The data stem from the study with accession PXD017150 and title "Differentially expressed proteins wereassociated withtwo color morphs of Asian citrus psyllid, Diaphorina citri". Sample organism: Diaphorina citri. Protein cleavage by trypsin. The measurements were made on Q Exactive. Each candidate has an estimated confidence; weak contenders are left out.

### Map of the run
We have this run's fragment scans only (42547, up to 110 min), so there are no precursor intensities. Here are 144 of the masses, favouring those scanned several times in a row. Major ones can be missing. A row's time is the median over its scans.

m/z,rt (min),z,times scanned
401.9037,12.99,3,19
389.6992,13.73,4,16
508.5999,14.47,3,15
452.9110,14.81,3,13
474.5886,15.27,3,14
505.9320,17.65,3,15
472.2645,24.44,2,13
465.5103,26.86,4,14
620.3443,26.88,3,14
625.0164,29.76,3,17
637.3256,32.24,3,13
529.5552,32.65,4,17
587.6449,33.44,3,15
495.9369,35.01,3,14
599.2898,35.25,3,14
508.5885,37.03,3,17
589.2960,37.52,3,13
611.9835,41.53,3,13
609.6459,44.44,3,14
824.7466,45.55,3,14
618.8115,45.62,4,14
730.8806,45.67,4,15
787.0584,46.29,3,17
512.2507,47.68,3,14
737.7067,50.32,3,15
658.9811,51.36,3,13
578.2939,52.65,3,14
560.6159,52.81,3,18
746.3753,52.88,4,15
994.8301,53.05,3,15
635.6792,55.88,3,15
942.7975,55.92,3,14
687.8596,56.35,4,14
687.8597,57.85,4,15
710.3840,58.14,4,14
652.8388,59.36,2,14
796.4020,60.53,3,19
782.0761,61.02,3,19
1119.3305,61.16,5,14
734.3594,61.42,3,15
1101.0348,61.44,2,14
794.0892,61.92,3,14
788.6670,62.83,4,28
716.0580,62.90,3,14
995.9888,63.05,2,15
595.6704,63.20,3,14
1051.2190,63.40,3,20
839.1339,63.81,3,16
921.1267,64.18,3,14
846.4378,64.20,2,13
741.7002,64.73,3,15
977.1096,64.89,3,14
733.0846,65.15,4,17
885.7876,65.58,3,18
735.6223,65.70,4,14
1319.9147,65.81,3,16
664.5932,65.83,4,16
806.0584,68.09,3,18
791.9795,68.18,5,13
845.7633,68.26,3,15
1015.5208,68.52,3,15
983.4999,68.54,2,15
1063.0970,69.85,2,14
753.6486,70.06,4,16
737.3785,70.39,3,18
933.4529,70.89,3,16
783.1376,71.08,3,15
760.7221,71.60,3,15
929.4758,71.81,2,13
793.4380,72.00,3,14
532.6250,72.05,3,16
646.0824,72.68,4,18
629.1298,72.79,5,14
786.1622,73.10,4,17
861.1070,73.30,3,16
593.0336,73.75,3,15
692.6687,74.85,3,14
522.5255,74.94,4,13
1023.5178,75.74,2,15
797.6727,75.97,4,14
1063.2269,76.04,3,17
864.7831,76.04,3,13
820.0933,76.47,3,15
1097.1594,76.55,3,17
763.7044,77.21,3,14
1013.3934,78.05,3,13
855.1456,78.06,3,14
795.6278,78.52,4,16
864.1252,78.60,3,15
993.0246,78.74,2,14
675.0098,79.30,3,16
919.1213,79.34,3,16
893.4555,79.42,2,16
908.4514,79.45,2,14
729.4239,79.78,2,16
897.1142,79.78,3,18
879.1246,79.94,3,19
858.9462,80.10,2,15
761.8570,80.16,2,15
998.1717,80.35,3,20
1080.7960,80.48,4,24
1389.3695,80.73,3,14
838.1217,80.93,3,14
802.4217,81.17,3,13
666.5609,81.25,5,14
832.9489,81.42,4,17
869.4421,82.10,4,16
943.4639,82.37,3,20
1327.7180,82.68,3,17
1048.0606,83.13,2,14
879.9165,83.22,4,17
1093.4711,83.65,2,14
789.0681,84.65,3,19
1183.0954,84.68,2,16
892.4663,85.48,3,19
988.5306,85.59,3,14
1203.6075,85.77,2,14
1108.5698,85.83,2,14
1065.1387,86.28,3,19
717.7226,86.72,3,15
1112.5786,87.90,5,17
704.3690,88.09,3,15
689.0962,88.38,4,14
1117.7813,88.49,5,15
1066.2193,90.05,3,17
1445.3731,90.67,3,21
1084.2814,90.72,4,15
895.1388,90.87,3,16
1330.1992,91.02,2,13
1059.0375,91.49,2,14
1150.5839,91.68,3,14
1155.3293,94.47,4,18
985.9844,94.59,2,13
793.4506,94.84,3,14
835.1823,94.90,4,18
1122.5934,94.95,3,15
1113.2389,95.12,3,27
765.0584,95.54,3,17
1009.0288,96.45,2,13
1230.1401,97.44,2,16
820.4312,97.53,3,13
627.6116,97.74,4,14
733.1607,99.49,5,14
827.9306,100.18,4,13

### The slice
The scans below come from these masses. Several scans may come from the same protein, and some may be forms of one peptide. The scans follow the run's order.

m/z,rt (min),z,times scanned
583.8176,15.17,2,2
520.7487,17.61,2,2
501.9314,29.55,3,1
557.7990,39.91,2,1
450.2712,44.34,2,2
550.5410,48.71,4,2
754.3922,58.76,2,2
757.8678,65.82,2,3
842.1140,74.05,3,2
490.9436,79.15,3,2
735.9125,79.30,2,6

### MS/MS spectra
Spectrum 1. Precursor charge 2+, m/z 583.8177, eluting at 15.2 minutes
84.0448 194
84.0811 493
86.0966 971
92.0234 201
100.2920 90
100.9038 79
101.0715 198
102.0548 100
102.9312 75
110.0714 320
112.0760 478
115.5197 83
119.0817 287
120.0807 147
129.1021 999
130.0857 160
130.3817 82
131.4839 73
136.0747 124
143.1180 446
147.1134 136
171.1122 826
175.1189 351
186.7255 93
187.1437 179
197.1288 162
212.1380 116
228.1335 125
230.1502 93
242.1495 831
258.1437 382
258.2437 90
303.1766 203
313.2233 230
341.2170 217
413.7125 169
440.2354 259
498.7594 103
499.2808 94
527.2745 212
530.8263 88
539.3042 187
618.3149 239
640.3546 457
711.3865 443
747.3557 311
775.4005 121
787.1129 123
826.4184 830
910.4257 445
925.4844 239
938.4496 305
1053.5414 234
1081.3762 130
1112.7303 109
Leading candidate: LGAVDATVHQR
Assignment confidence: confident, 99%
Peak labels:
- 175.1189: y1
- 303.1766: y2
- 440.2354: y3
- 539.3042: y4
- 640.3546: y5
- 711.3865: y6
- 826.4184: y7
- 413.7125: y7 2+
- 925.4844: y8
- 498.7594: y9 2+
- 1053.5414: y10
- 171.1122: b2
- 242.1495: b3
- 341.2170: b4
- 527.2745: b6
- 143.1180: a2
- 313.2233: a4
- 228.1335: internal-GAV
- 84.0448: immonium Q-NH3
- 86.0966: immonium L/I
- 101.0715: immonium Q
- 110.0714: immonium H

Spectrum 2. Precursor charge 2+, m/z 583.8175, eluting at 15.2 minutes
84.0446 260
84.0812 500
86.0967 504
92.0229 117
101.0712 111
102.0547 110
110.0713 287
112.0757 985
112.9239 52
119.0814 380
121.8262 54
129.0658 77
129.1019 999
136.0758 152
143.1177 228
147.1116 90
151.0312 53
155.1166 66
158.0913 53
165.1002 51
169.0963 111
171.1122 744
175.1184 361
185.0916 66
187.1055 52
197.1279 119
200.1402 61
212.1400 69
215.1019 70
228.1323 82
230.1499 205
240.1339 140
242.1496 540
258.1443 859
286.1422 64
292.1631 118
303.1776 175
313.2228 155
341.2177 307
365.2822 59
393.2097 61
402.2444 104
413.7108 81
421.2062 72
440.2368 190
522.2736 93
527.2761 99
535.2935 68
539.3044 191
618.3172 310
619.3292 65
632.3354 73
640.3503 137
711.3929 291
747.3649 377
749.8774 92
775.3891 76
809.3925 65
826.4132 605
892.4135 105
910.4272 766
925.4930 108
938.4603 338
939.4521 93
The same precursor as scan 1 and at about the same time. The peaks in common include scan 1's y2, y3, y4, y5, y6, y7, y7 2+ and y8.
Leading candidate: LGAVDATVHQR
Assignment confidence: confident, 99%
Peak labels:
- 175.1184: y1
- 303.1776: y2
- 440.2368: y3
- 539.3044: y4
- 640.3503: y5
- 711.3929: y6
- 826.4132: y7
- 413.7108: y7 2+
- 925.4930: y8
- 171.1122: b2
- 242.1496: b3
- 341.2177: b4
- 527.2761: b6
- 158.0913: y1-NH3
- 522.2736: y4-NH3
- 809.3925: y7-NH3
- 143.1177: a2
- 313.2228: a4
- 228.1323: internal-GAV
- 84.0446: immonium Q-NH3
- 86.0967: immonium L/I
- 101.0712: immonium Q
- 110.0713: immonium H

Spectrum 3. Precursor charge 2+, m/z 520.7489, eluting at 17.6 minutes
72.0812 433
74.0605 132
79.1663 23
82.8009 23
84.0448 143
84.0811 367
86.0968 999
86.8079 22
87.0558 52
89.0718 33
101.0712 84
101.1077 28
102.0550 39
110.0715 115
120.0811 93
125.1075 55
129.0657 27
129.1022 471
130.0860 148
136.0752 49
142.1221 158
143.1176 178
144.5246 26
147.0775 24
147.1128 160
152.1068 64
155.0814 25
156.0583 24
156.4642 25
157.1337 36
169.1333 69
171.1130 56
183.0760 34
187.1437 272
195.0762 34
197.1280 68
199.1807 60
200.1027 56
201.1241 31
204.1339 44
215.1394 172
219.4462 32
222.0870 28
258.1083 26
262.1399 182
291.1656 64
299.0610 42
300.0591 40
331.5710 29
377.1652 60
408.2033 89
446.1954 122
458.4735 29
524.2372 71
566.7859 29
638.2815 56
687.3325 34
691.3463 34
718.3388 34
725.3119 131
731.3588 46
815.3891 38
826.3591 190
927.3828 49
Leading candidate: LTTSNFDDK
Assignment confidence: confident, 99%
Peak labels:
- 147.1128: y1
- 262.1399: y2
- 377.1652: y3
- 524.2372: y4
- 638.2815: y5
- 725.3119: y6
- 826.3591: y7
- 215.1394: b2
- 129.1022: y1-H2O
- 130.0860: y1-NH3
- 197.1280: b2-H2O
- 187.1437: a2
- 74.0605: immonium T
- 84.0811: immonium K-NH3
- 86.0968: immonium L/I
- 87.0558: immonium N
- 101.1077: immonium K
- 120.0811: immonium F

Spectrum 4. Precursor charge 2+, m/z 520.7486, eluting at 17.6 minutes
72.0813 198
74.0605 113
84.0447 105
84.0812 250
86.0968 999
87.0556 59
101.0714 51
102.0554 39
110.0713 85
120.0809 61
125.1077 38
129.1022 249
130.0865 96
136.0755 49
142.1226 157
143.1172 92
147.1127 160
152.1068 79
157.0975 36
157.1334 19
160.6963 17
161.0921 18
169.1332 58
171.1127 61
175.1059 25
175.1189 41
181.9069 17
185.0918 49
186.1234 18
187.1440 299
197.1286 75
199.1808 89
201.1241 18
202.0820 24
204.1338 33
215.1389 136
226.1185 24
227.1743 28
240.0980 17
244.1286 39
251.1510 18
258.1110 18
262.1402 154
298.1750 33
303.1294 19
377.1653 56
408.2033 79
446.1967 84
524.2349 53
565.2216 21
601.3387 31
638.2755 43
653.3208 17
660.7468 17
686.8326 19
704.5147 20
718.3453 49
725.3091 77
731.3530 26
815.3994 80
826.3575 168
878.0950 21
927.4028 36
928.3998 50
The same precursor as scan 3 and at about the same time. Shared peaks include scan 3's b2, y1, y2, y3, y4, y5, y6 and y7.
Leading candidate: LTTSNFDDK
Assignment confidence: confident, 99%
Peak labels:
- 147.1127: y1
- 262.1402: y2
- 377.1653: y3
- 524.2349: y4
- 638.2755: y5
- 725.3091: y6
- 826.3575: y7
- 927.4028: y8
- 215.1389: b2
- 129.1022: y1-H2O
- 130.0865: y1-NH3
- 244.1286: y2-H2O
- 197.1286: b2-H2O
- 298.1750: b3-H2O
- 187.1440: a2
- 202.0820: internal-SN
- 303.1294: internal-TSN
- 74.0605: immonium T
- 84.0812: immonium K-NH3
- 86.0968: immonium L/I
- 87.0556: immonium N
- 120.0809: immonium F

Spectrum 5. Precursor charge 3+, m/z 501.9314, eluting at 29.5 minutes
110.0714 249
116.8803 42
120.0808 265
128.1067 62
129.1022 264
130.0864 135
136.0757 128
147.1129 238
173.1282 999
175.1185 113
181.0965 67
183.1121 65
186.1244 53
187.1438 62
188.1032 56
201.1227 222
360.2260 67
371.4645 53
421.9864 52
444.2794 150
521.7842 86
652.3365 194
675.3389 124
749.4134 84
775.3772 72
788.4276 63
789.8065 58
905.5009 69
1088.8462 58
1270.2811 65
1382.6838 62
Leading candidate: SLSSSHGVTGFPTVK
Assignment confidence: probable, 90%
Peak labels:
- 147.1129: y1
- 444.2794: y4
- 749.4134: y7
- 905.5009: y9
- 521.7842: y10 2+
- 652.3365: y13 2+
- 201.1227: b2
- 129.1022: y1-H2O
- 130.0864: y1-NH3
- 183.1121: b2-H2O
- 173.1282: a2
- 110.0714: immonium H
- 120.0808: immonium F

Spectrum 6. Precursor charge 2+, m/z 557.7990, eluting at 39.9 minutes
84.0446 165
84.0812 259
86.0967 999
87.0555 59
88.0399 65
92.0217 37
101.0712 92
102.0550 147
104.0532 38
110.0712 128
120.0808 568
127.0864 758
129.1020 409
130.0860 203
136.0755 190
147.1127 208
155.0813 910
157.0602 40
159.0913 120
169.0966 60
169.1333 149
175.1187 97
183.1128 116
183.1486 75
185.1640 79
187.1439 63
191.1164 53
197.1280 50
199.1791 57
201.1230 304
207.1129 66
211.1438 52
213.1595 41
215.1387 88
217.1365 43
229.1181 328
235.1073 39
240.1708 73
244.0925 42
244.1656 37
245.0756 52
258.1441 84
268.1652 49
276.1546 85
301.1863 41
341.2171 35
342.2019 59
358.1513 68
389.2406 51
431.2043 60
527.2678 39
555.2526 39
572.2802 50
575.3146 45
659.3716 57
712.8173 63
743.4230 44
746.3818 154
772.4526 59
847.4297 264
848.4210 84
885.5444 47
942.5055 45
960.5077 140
Leading candidate: GPLTGNWIEK
Assignment confidence: confident, 99%
Peak labels:
- 147.1127: y1
- 276.1546: y2
- 389.2406: y3
- 575.3146: y4
- 746.3818: y6
- 847.4297: y7
- 960.5077: y8
- 155.0813: b2
- 268.1652: b3
- 129.1020: y1-H2O
- 130.0860: y1-NH3
- 258.1441: y2-H2O
- 942.5055: y8-H2O
- 127.0864: a2
- 240.1708: a3
- 183.1486: internal-PL-CO
- 187.1439: internal-LT-CO
- 197.1280: internal-LT-H2O
- 211.1438: internal-PL
- 215.1387: internal-LT
- 358.1513: internal-GNW
- 84.0446: immonium E-H2O
- 84.0812: immonium K-NH3
- 86.0967: immonium L/I
- 87.0555: immonium N
- 102.0550: immonium E
- 159.0913: immonium W

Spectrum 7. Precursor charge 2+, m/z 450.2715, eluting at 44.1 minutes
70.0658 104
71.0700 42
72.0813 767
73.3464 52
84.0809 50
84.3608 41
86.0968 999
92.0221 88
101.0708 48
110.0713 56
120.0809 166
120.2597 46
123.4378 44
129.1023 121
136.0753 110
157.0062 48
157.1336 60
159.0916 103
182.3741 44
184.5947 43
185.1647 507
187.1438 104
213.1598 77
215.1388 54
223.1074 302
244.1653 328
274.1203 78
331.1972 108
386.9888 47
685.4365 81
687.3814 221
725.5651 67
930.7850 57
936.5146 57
Leading candidate: VLGIWSPK
Assignment confidence: probable, 90%
Peak labels:
- 244.1653: y2
- 331.1972: y3
- 687.3814: y6
- 213.1598: b2
- 129.1023: y1-H2O
- 185.1647: a2
- 274.1203: internal-WS
- 70.0658: immonium P
- 72.0813: immonium V
- 84.0809: immonium K-NH3
- 86.0968: immonium L/I
- 159.0916: immonium W

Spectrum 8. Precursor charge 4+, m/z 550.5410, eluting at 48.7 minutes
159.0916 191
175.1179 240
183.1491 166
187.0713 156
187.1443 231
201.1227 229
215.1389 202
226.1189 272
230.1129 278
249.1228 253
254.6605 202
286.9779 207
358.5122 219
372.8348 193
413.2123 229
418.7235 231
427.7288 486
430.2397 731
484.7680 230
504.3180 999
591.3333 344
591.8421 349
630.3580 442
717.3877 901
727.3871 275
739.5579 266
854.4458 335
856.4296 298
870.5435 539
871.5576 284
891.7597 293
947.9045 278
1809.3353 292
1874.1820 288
Leading candidate: IDKGFNDDITLLHSSLPASR
Assignment confidence: probable, 90%
Peak labels:
- 175.1179: y1
- 430.2397: y4
- 630.3580: y6
- 717.3877: y7
- 854.4458: y8
- 427.7288: y8 2+
- 591.3333: y11 2+
- 413.2123: y4-NH3
- 418.7235: y8-H2O 2+
- 201.1227: a2

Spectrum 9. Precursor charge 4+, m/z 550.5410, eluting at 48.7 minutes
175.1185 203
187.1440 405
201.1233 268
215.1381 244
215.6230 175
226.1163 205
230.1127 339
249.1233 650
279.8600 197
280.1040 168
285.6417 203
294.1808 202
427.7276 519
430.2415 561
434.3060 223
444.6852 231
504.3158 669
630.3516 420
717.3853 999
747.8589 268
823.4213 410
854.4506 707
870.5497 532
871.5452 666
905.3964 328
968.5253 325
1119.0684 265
The same precursor as scan 8 and at about the same time. The peaks in common include scan 8's y1, y4, y6, y7, y8 and y8 2+.
Leading candidate: IDKGFNDDITLLHSSLPASR
Assignment confidence: probable, 90%
Peak labels:
- 175.1185: y1
- 430.2415: y4
- 215.6230: y4 2+
- 630.3516: y6
- 717.3853: y7
- 854.4506: y8
- 427.7276: y8 2+
- 905.3964: b8
- 444.6852: b8-NH3 2+
- 201.1233: a2
- 187.1440: internal-IT-CO
- 215.1381: internal-IT

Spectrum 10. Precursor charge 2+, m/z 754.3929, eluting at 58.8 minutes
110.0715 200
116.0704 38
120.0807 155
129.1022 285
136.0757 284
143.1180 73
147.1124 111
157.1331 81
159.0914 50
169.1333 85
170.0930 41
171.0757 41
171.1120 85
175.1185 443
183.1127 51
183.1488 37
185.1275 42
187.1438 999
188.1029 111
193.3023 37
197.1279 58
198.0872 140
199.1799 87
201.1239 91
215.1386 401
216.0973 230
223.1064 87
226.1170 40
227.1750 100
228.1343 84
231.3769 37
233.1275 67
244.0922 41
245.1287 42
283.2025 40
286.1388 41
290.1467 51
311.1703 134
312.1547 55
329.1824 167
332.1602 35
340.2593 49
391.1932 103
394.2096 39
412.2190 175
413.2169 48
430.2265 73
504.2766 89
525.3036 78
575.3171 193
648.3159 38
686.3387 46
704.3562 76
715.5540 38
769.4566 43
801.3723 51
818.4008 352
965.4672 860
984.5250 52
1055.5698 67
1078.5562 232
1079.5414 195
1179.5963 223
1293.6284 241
Leading candidate: LTNTLDM(ox)ISENLK
Assignment confidence: possible, 55%
Peak labels:
- 147.1124: y1
- 965.4672: y8
- 1078.5562: y9
- 1179.5963: y10
- 1293.6284: y11
- 215.1386: b2
- 329.1824: b3
- 430.2265: b4
- 129.1022: y1-H2O
- 197.1279: b2-H2O
- 311.1703: b3-H2O
- 312.1547: b3-NH3
- 412.2190: b4-H2O
- 525.3036: b5-H2O
- 187.1438: a2
- 183.1127: internal-IS-H2O
- 188.1029: internal-TN-CO
- 198.0872: internal-TN-H2O
- 201.1239: internal-IS
- 216.0973: internal-TN
- 228.1343: internal-NL
- 244.0922: internal-EN

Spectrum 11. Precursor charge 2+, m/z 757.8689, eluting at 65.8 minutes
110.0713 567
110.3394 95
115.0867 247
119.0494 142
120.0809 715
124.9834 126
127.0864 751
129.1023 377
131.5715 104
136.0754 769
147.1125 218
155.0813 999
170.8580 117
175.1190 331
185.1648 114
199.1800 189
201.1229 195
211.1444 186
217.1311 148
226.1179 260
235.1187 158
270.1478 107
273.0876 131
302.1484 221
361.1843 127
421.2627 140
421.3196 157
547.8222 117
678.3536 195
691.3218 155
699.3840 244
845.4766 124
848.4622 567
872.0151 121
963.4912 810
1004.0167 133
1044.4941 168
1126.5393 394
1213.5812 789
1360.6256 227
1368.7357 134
Leading candidate: GPFSYDGINEFLR
Assignment confidence: confident, 99%
Peak labels:
- 175.1190: y1
- 678.3536: y5
- 848.4622: y7
- 963.4912: y8
- 1126.5393: y9
- 1213.5812: y10
- 155.0813: b2
- 302.1484: b3
- 127.0864: a2
- 120.0809: immonium F
- 136.0754: immonium Y

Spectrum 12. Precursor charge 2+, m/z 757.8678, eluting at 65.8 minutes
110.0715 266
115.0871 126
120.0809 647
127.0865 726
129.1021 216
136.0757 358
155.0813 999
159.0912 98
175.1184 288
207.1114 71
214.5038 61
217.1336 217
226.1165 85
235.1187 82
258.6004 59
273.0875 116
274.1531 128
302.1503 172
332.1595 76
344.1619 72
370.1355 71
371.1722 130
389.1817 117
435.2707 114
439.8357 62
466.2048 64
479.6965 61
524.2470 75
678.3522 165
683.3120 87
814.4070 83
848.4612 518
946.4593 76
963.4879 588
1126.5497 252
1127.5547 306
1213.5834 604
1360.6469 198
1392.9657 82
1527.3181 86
Same precursor as scan 11 and at about the same time. Recurring here: scan 11's b2, b3, y1, y5, y7, y8, y9 and y10.
Leading candidate: GPFSYDGINEFLR
Assignment confidence: confident, 99%
Peak labels:
- 175.1184: y1
- 435.2707: y3
- 678.3522: y5
- 848.4612: y7
- 963.4879: y8
- 1126.5497: y9
- 1213.5834: y10
- 1360.6469: y11
- 155.0813: b2
- 302.1503: b3
- 389.1817: b4
- 946.4593: y8-NH3
- 371.1722: b4-H2O
- 127.0865: a2
- 274.1531: a3
- 332.1595: internal-PFS
- 120.0809: immonium F
- 136.0757: immonium Y
- 1127.5547: y9 13C

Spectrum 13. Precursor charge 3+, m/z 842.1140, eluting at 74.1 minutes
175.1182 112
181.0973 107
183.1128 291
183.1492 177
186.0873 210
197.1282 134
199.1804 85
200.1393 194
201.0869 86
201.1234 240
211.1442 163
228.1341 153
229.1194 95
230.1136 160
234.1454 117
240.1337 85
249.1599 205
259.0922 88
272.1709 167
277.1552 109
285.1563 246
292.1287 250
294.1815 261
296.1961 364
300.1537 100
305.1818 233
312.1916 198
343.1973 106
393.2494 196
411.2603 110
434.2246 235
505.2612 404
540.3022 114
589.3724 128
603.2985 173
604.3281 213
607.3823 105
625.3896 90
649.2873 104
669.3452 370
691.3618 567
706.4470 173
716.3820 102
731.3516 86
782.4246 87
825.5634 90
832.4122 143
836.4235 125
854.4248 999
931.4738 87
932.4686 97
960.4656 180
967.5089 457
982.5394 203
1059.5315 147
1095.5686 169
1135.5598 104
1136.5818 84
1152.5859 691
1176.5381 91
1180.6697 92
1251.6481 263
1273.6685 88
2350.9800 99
Leading candidate: VTLPLTVEEYQVGQLYSVAEASK
Assignment confidence: confident, 99%
Peak labels:
- 234.1454: y2
- 305.1818: y3
- 434.2246: y4
- 505.2612: y5
- 604.3281: y6
- 691.3618: y7
- 854.4248: y8
- 967.5089: y9
- 1095.5686: y10
- 1152.5859: y11
- 1251.6481: y12
- 201.1234: b2
- 411.2603: b4
- 625.3896: b6
- 982.5394: b9
- 1273.6685: b11
- 1135.5598: y11-NH3
- 183.1128: b2-H2O
- 296.1961: b3-H2O
- 393.2494: b4-H2O
- 607.3823: b6-H2O
- 706.4470: b7-H2O
- 183.1492: internal-LP-CO
- 186.0873: internal-GQ
- 200.1393: internal-QV-CO
- 201.0869: internal-AE
- 211.1442: internal-LP
- 228.1341: internal-QV
- 229.1194: internal-VE
- 249.1599: internal-LY-CO
- 259.0922: internal-EE
- 277.1552: internal-LY
- 285.1563: internal-QVG
- 292.1287: internal-YQ
- 294.1815: internal-TLP-H2O
- 300.1537: internal-VAE
- 312.1916: internal-TLP
- 540.3022: internal-PLTVE
- 669.3452: internal-PLTVEE

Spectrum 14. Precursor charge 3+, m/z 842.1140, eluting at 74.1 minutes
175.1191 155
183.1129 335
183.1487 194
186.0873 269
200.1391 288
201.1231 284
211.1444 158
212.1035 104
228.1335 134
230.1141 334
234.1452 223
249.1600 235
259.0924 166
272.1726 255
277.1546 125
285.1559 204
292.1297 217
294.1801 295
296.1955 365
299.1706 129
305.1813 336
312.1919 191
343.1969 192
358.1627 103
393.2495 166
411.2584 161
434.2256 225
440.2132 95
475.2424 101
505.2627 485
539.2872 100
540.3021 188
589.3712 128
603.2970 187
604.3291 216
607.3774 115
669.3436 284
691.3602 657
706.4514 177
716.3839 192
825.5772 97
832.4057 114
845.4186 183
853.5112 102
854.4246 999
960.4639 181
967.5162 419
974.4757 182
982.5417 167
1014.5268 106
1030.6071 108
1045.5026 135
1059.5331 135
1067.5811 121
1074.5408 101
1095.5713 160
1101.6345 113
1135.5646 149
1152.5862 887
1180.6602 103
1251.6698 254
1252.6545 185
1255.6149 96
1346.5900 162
Same precursor as scan 13 and at about the same time. Shared peaks include that scan's y5, y6, y7, y8, y9, y10, y11 and y12.
Leading candidate: VTLPLTVEEYQVGQLYSVAEASK
Assignment confidence: confident, 99%
Peak labels:
- 234.1452: y2
- 305.1813: y3
- 434.2256: y4
- 505.2627: y5
- 604.3291: y6
- 691.3602: y7
- 854.4246: y8
- 967.5162: y9
- 1095.5713: y10
- 1152.5862: y11
- 1251.6698: y12
- 201.1231: b2
- 411.2584: b4
- 853.5112: b8
- 982.5417: b9
- 539.2872: y10-H2O 2+
- 1135.5646: y11-NH3
- 183.1129: b2-H2O
- 296.1955: b3-H2O
- 393.2495: b4-H2O
- 607.3774: b6-H2O
- 706.4514: b7-H2O
- 183.1487: internal-LP-CO
- 186.0873: internal-GQ
- 200.1391: internal-QV-CO
- 211.1444: internal-LP
- 228.1335: internal-QV
- 249.1600: internal-LY-CO
- 259.0924: internal-EE
- 277.1546: internal-LY
- 285.1559: internal-QVG
- 292.1297: internal-YQ
- 294.1801: internal-TLP-H2O
- 299.1706: internal-GQL
- 312.1919: internal-TLP
- 358.1627: internal-VEE
- 540.3021: internal-PLTVE
- 669.3436: internal-PLTVEE

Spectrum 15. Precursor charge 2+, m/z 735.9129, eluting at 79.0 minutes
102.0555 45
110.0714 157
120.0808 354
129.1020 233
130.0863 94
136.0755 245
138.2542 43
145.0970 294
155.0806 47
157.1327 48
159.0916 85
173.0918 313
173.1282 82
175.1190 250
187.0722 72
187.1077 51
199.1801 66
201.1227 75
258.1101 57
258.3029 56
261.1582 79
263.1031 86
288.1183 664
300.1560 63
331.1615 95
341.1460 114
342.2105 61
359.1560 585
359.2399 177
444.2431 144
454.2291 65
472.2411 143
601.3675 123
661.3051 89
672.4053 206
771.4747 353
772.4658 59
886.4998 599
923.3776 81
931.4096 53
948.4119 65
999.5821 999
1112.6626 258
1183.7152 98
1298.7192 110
Leading candidate: TADAIIDVALEAIR
Assignment confidence: confident, 99%
Peak labels:
- 175.1190: y1
- 359.2399: y3
- 601.3675: y5
- 672.4053: y6
- 771.4747: y7
- 886.4998: y8
- 999.5821: y9
- 1112.6626: y10
- 1183.7152: y11
- 1298.7192: y12
- 173.0918: b2
- 288.1183: b3
- 359.1560: b4
- 472.2411: b5
- 342.2105: y3-NH3
- 155.0806: b2-H2O
- 341.1460: b4-H2O
- 454.2291: b5-H2O
- 145.0970: a2
- 331.1615: a4
- 444.2431: a5
- 187.0722: internal-AD
- 258.1101: internal-ADA
- 300.1560: internal-DAI
- 102.0555: immonium E

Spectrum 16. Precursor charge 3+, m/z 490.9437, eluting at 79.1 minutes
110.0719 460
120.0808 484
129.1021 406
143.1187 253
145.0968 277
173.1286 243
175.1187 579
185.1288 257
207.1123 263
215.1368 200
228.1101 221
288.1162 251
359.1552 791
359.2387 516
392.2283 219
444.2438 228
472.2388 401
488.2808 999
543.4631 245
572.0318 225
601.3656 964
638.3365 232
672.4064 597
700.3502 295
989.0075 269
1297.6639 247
The same neutral mass as scan 15, at another charge and at about the same time. The peaks in common include scan 15's b3, b4, b5, y1, y3, y5 and y6.
Leading candidate: TADAIIDVALEAIR
Assignment confidence: confident, 99%
Peak labels:
- 175.1187: y1
- 359.2387: y3
- 488.2808: y4
- 601.3656: y5
- 672.4064: y6
- 288.1162: b3
- 359.1552: b4
- 472.2388: b5
- 700.3502: b7
- 145.0968: a2
- 444.2438: a5
- 185.1288: internal-AI

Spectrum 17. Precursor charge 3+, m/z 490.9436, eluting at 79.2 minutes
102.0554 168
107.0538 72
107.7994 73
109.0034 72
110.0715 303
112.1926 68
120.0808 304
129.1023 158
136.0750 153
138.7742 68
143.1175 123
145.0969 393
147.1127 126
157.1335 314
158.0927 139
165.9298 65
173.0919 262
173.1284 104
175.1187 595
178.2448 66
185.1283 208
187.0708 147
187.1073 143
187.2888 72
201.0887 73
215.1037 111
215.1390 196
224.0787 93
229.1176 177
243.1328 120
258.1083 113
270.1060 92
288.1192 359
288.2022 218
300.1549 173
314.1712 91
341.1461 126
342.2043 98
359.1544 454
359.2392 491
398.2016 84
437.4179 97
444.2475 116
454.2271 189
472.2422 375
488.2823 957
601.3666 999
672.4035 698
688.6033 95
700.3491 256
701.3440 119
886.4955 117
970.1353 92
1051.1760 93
Same precursor as scan 16 and at about the same time. The peaks in common include that scan's b4, b5, b7, y1, y3, y4, y5 and y6.
Leading candidate: TADAIIDVALEAIR
Assignment confidence: confident, 99%
Peak labels:
- 175.1187: y1
- 288.2022: y2
- 359.2392: y3
- 488.2823: y4
- 601.3666: y5
- 672.4035: y6
- 886.4955: y8
- 173.0919: b2
- 288.1192: b3
- 359.1544: b4
- 472.2422: b5
- 700.3491: b7
- 158.0927: y1-NH3
- 270.1060: b3-H2O
- 341.1461: b4-H2O
- 454.2271: b5-H2O
- 145.0969: a2
- 444.2475: a5
- 157.1335: internal-AI-CO
- 185.1283: internal-AI
- 187.0708: internal-AD
- 187.1073: internal-DV-CO
- 201.0887: internal-EA
- 215.1037: internal-DV
- 215.1390: internal-LE-CO
- 229.1176: internal-ID
- 243.1328: internal-LE
- 258.1083: internal-ADA
- 300.1549: internal-DAI
- 314.1712: internal-ALE
- 342.2043: internal-IID
- 102.0554: immonium E

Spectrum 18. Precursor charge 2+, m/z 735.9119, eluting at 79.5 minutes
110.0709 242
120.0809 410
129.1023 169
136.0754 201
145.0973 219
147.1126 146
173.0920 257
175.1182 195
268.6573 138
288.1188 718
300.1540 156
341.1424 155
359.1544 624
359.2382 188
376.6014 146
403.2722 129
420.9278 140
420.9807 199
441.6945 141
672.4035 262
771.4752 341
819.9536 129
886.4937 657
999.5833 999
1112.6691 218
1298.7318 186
The same neutral mass as scan 16, in a different charge state and at about the same time. Shared peaks include that scan's b3, b4, y1, y3 and y6.
Leading candidate: TADAIIDVALEAIR
Assignment confidence: confident, 99%
Peak labels:
- 175.1182: y1
- 359.2382: y3
- 672.4035: y6
- 771.4752: y7
- 886.4937: y8
- 999.5833: y9
- 1112.6691: y10
- 1298.7318: y12
- 173.0920: b2
- 288.1188: b3
- 359.1544: b4
- 341.1424: b4-H2O
- 145.0973: a2
- 300.1540: internal-DAI

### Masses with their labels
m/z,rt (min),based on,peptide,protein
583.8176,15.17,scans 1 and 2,LGAVDATVHQR,protein disulfide-isomerase (A0A3Q0JKU9)
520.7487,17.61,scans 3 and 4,LTTSNFDDK,protein disulfide-isomerase (A0A3Q0JKU9)
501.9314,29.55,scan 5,SLSSSHGVTGFPTVK,protein disulfide-isomerase (A0A3Q0JKU9)
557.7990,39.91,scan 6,GPLTGNWIEK,Phosphatidylinositol transfer protein alpha isoform (A0A1S4EFK9)
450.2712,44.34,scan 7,VLGIWSPK,Aminopeptidase W07G4.4 (A0A3Q0IZ62)
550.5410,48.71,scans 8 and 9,IDKGFNDDITLLHSSLPASR,Aminopeptidase W07G4.4 (A0A3Q0IZ62)
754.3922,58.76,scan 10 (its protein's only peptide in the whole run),LTNTLDM(ox)ISENLK (uncertain),"Polyamine-modulated factor 1-binding protein 1-like (A0A1S4E9R7), if the peptide is right (rests on one peptide)"
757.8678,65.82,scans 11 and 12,GPFSYDGINEFLR,protein disulfide-isomerase (A0A3Q0JKU9)
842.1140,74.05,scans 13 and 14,VTLPLTVEEYQVGQLYSVAEASK,Phosphatidylinositol transfer protein alpha isoform (A0A1S4EFK9)
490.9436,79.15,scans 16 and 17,TADAIIDVALEAIR,protein disulfide-isomerase (A0A3Q0JKU9)
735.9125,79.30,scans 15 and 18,TADAIIDVALEAIR,protein disulfide-isomerase (A0A3Q0JKU9)

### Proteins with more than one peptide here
- Scans 1, 2, 3, 4, 5, 11, 12, 15, 16, 17 and 18: 5 peptides of protein disulfide-isomerase (LOC103523841, A0A3Q0JKU9). These scans cover residues 29-37, 87-101, 117-130, 199-209 and 360-372 of its 426 residues.
- Scans 6, 13 and 14: 2 peptides of Phosphatidylinositol transfer protein alpha isoform (LOC103512748, A0A1S4EFK9). These scans cover residues 8-30 and 176-185 of its 269 residues.
- Scans 7, 8 and 9: 2 peptides of Aminopeptidase W07G4.4 (LOC103512118, A0A3Q0IZ62). These scans cover residues 54-73 and 155-162 of its 203 residues.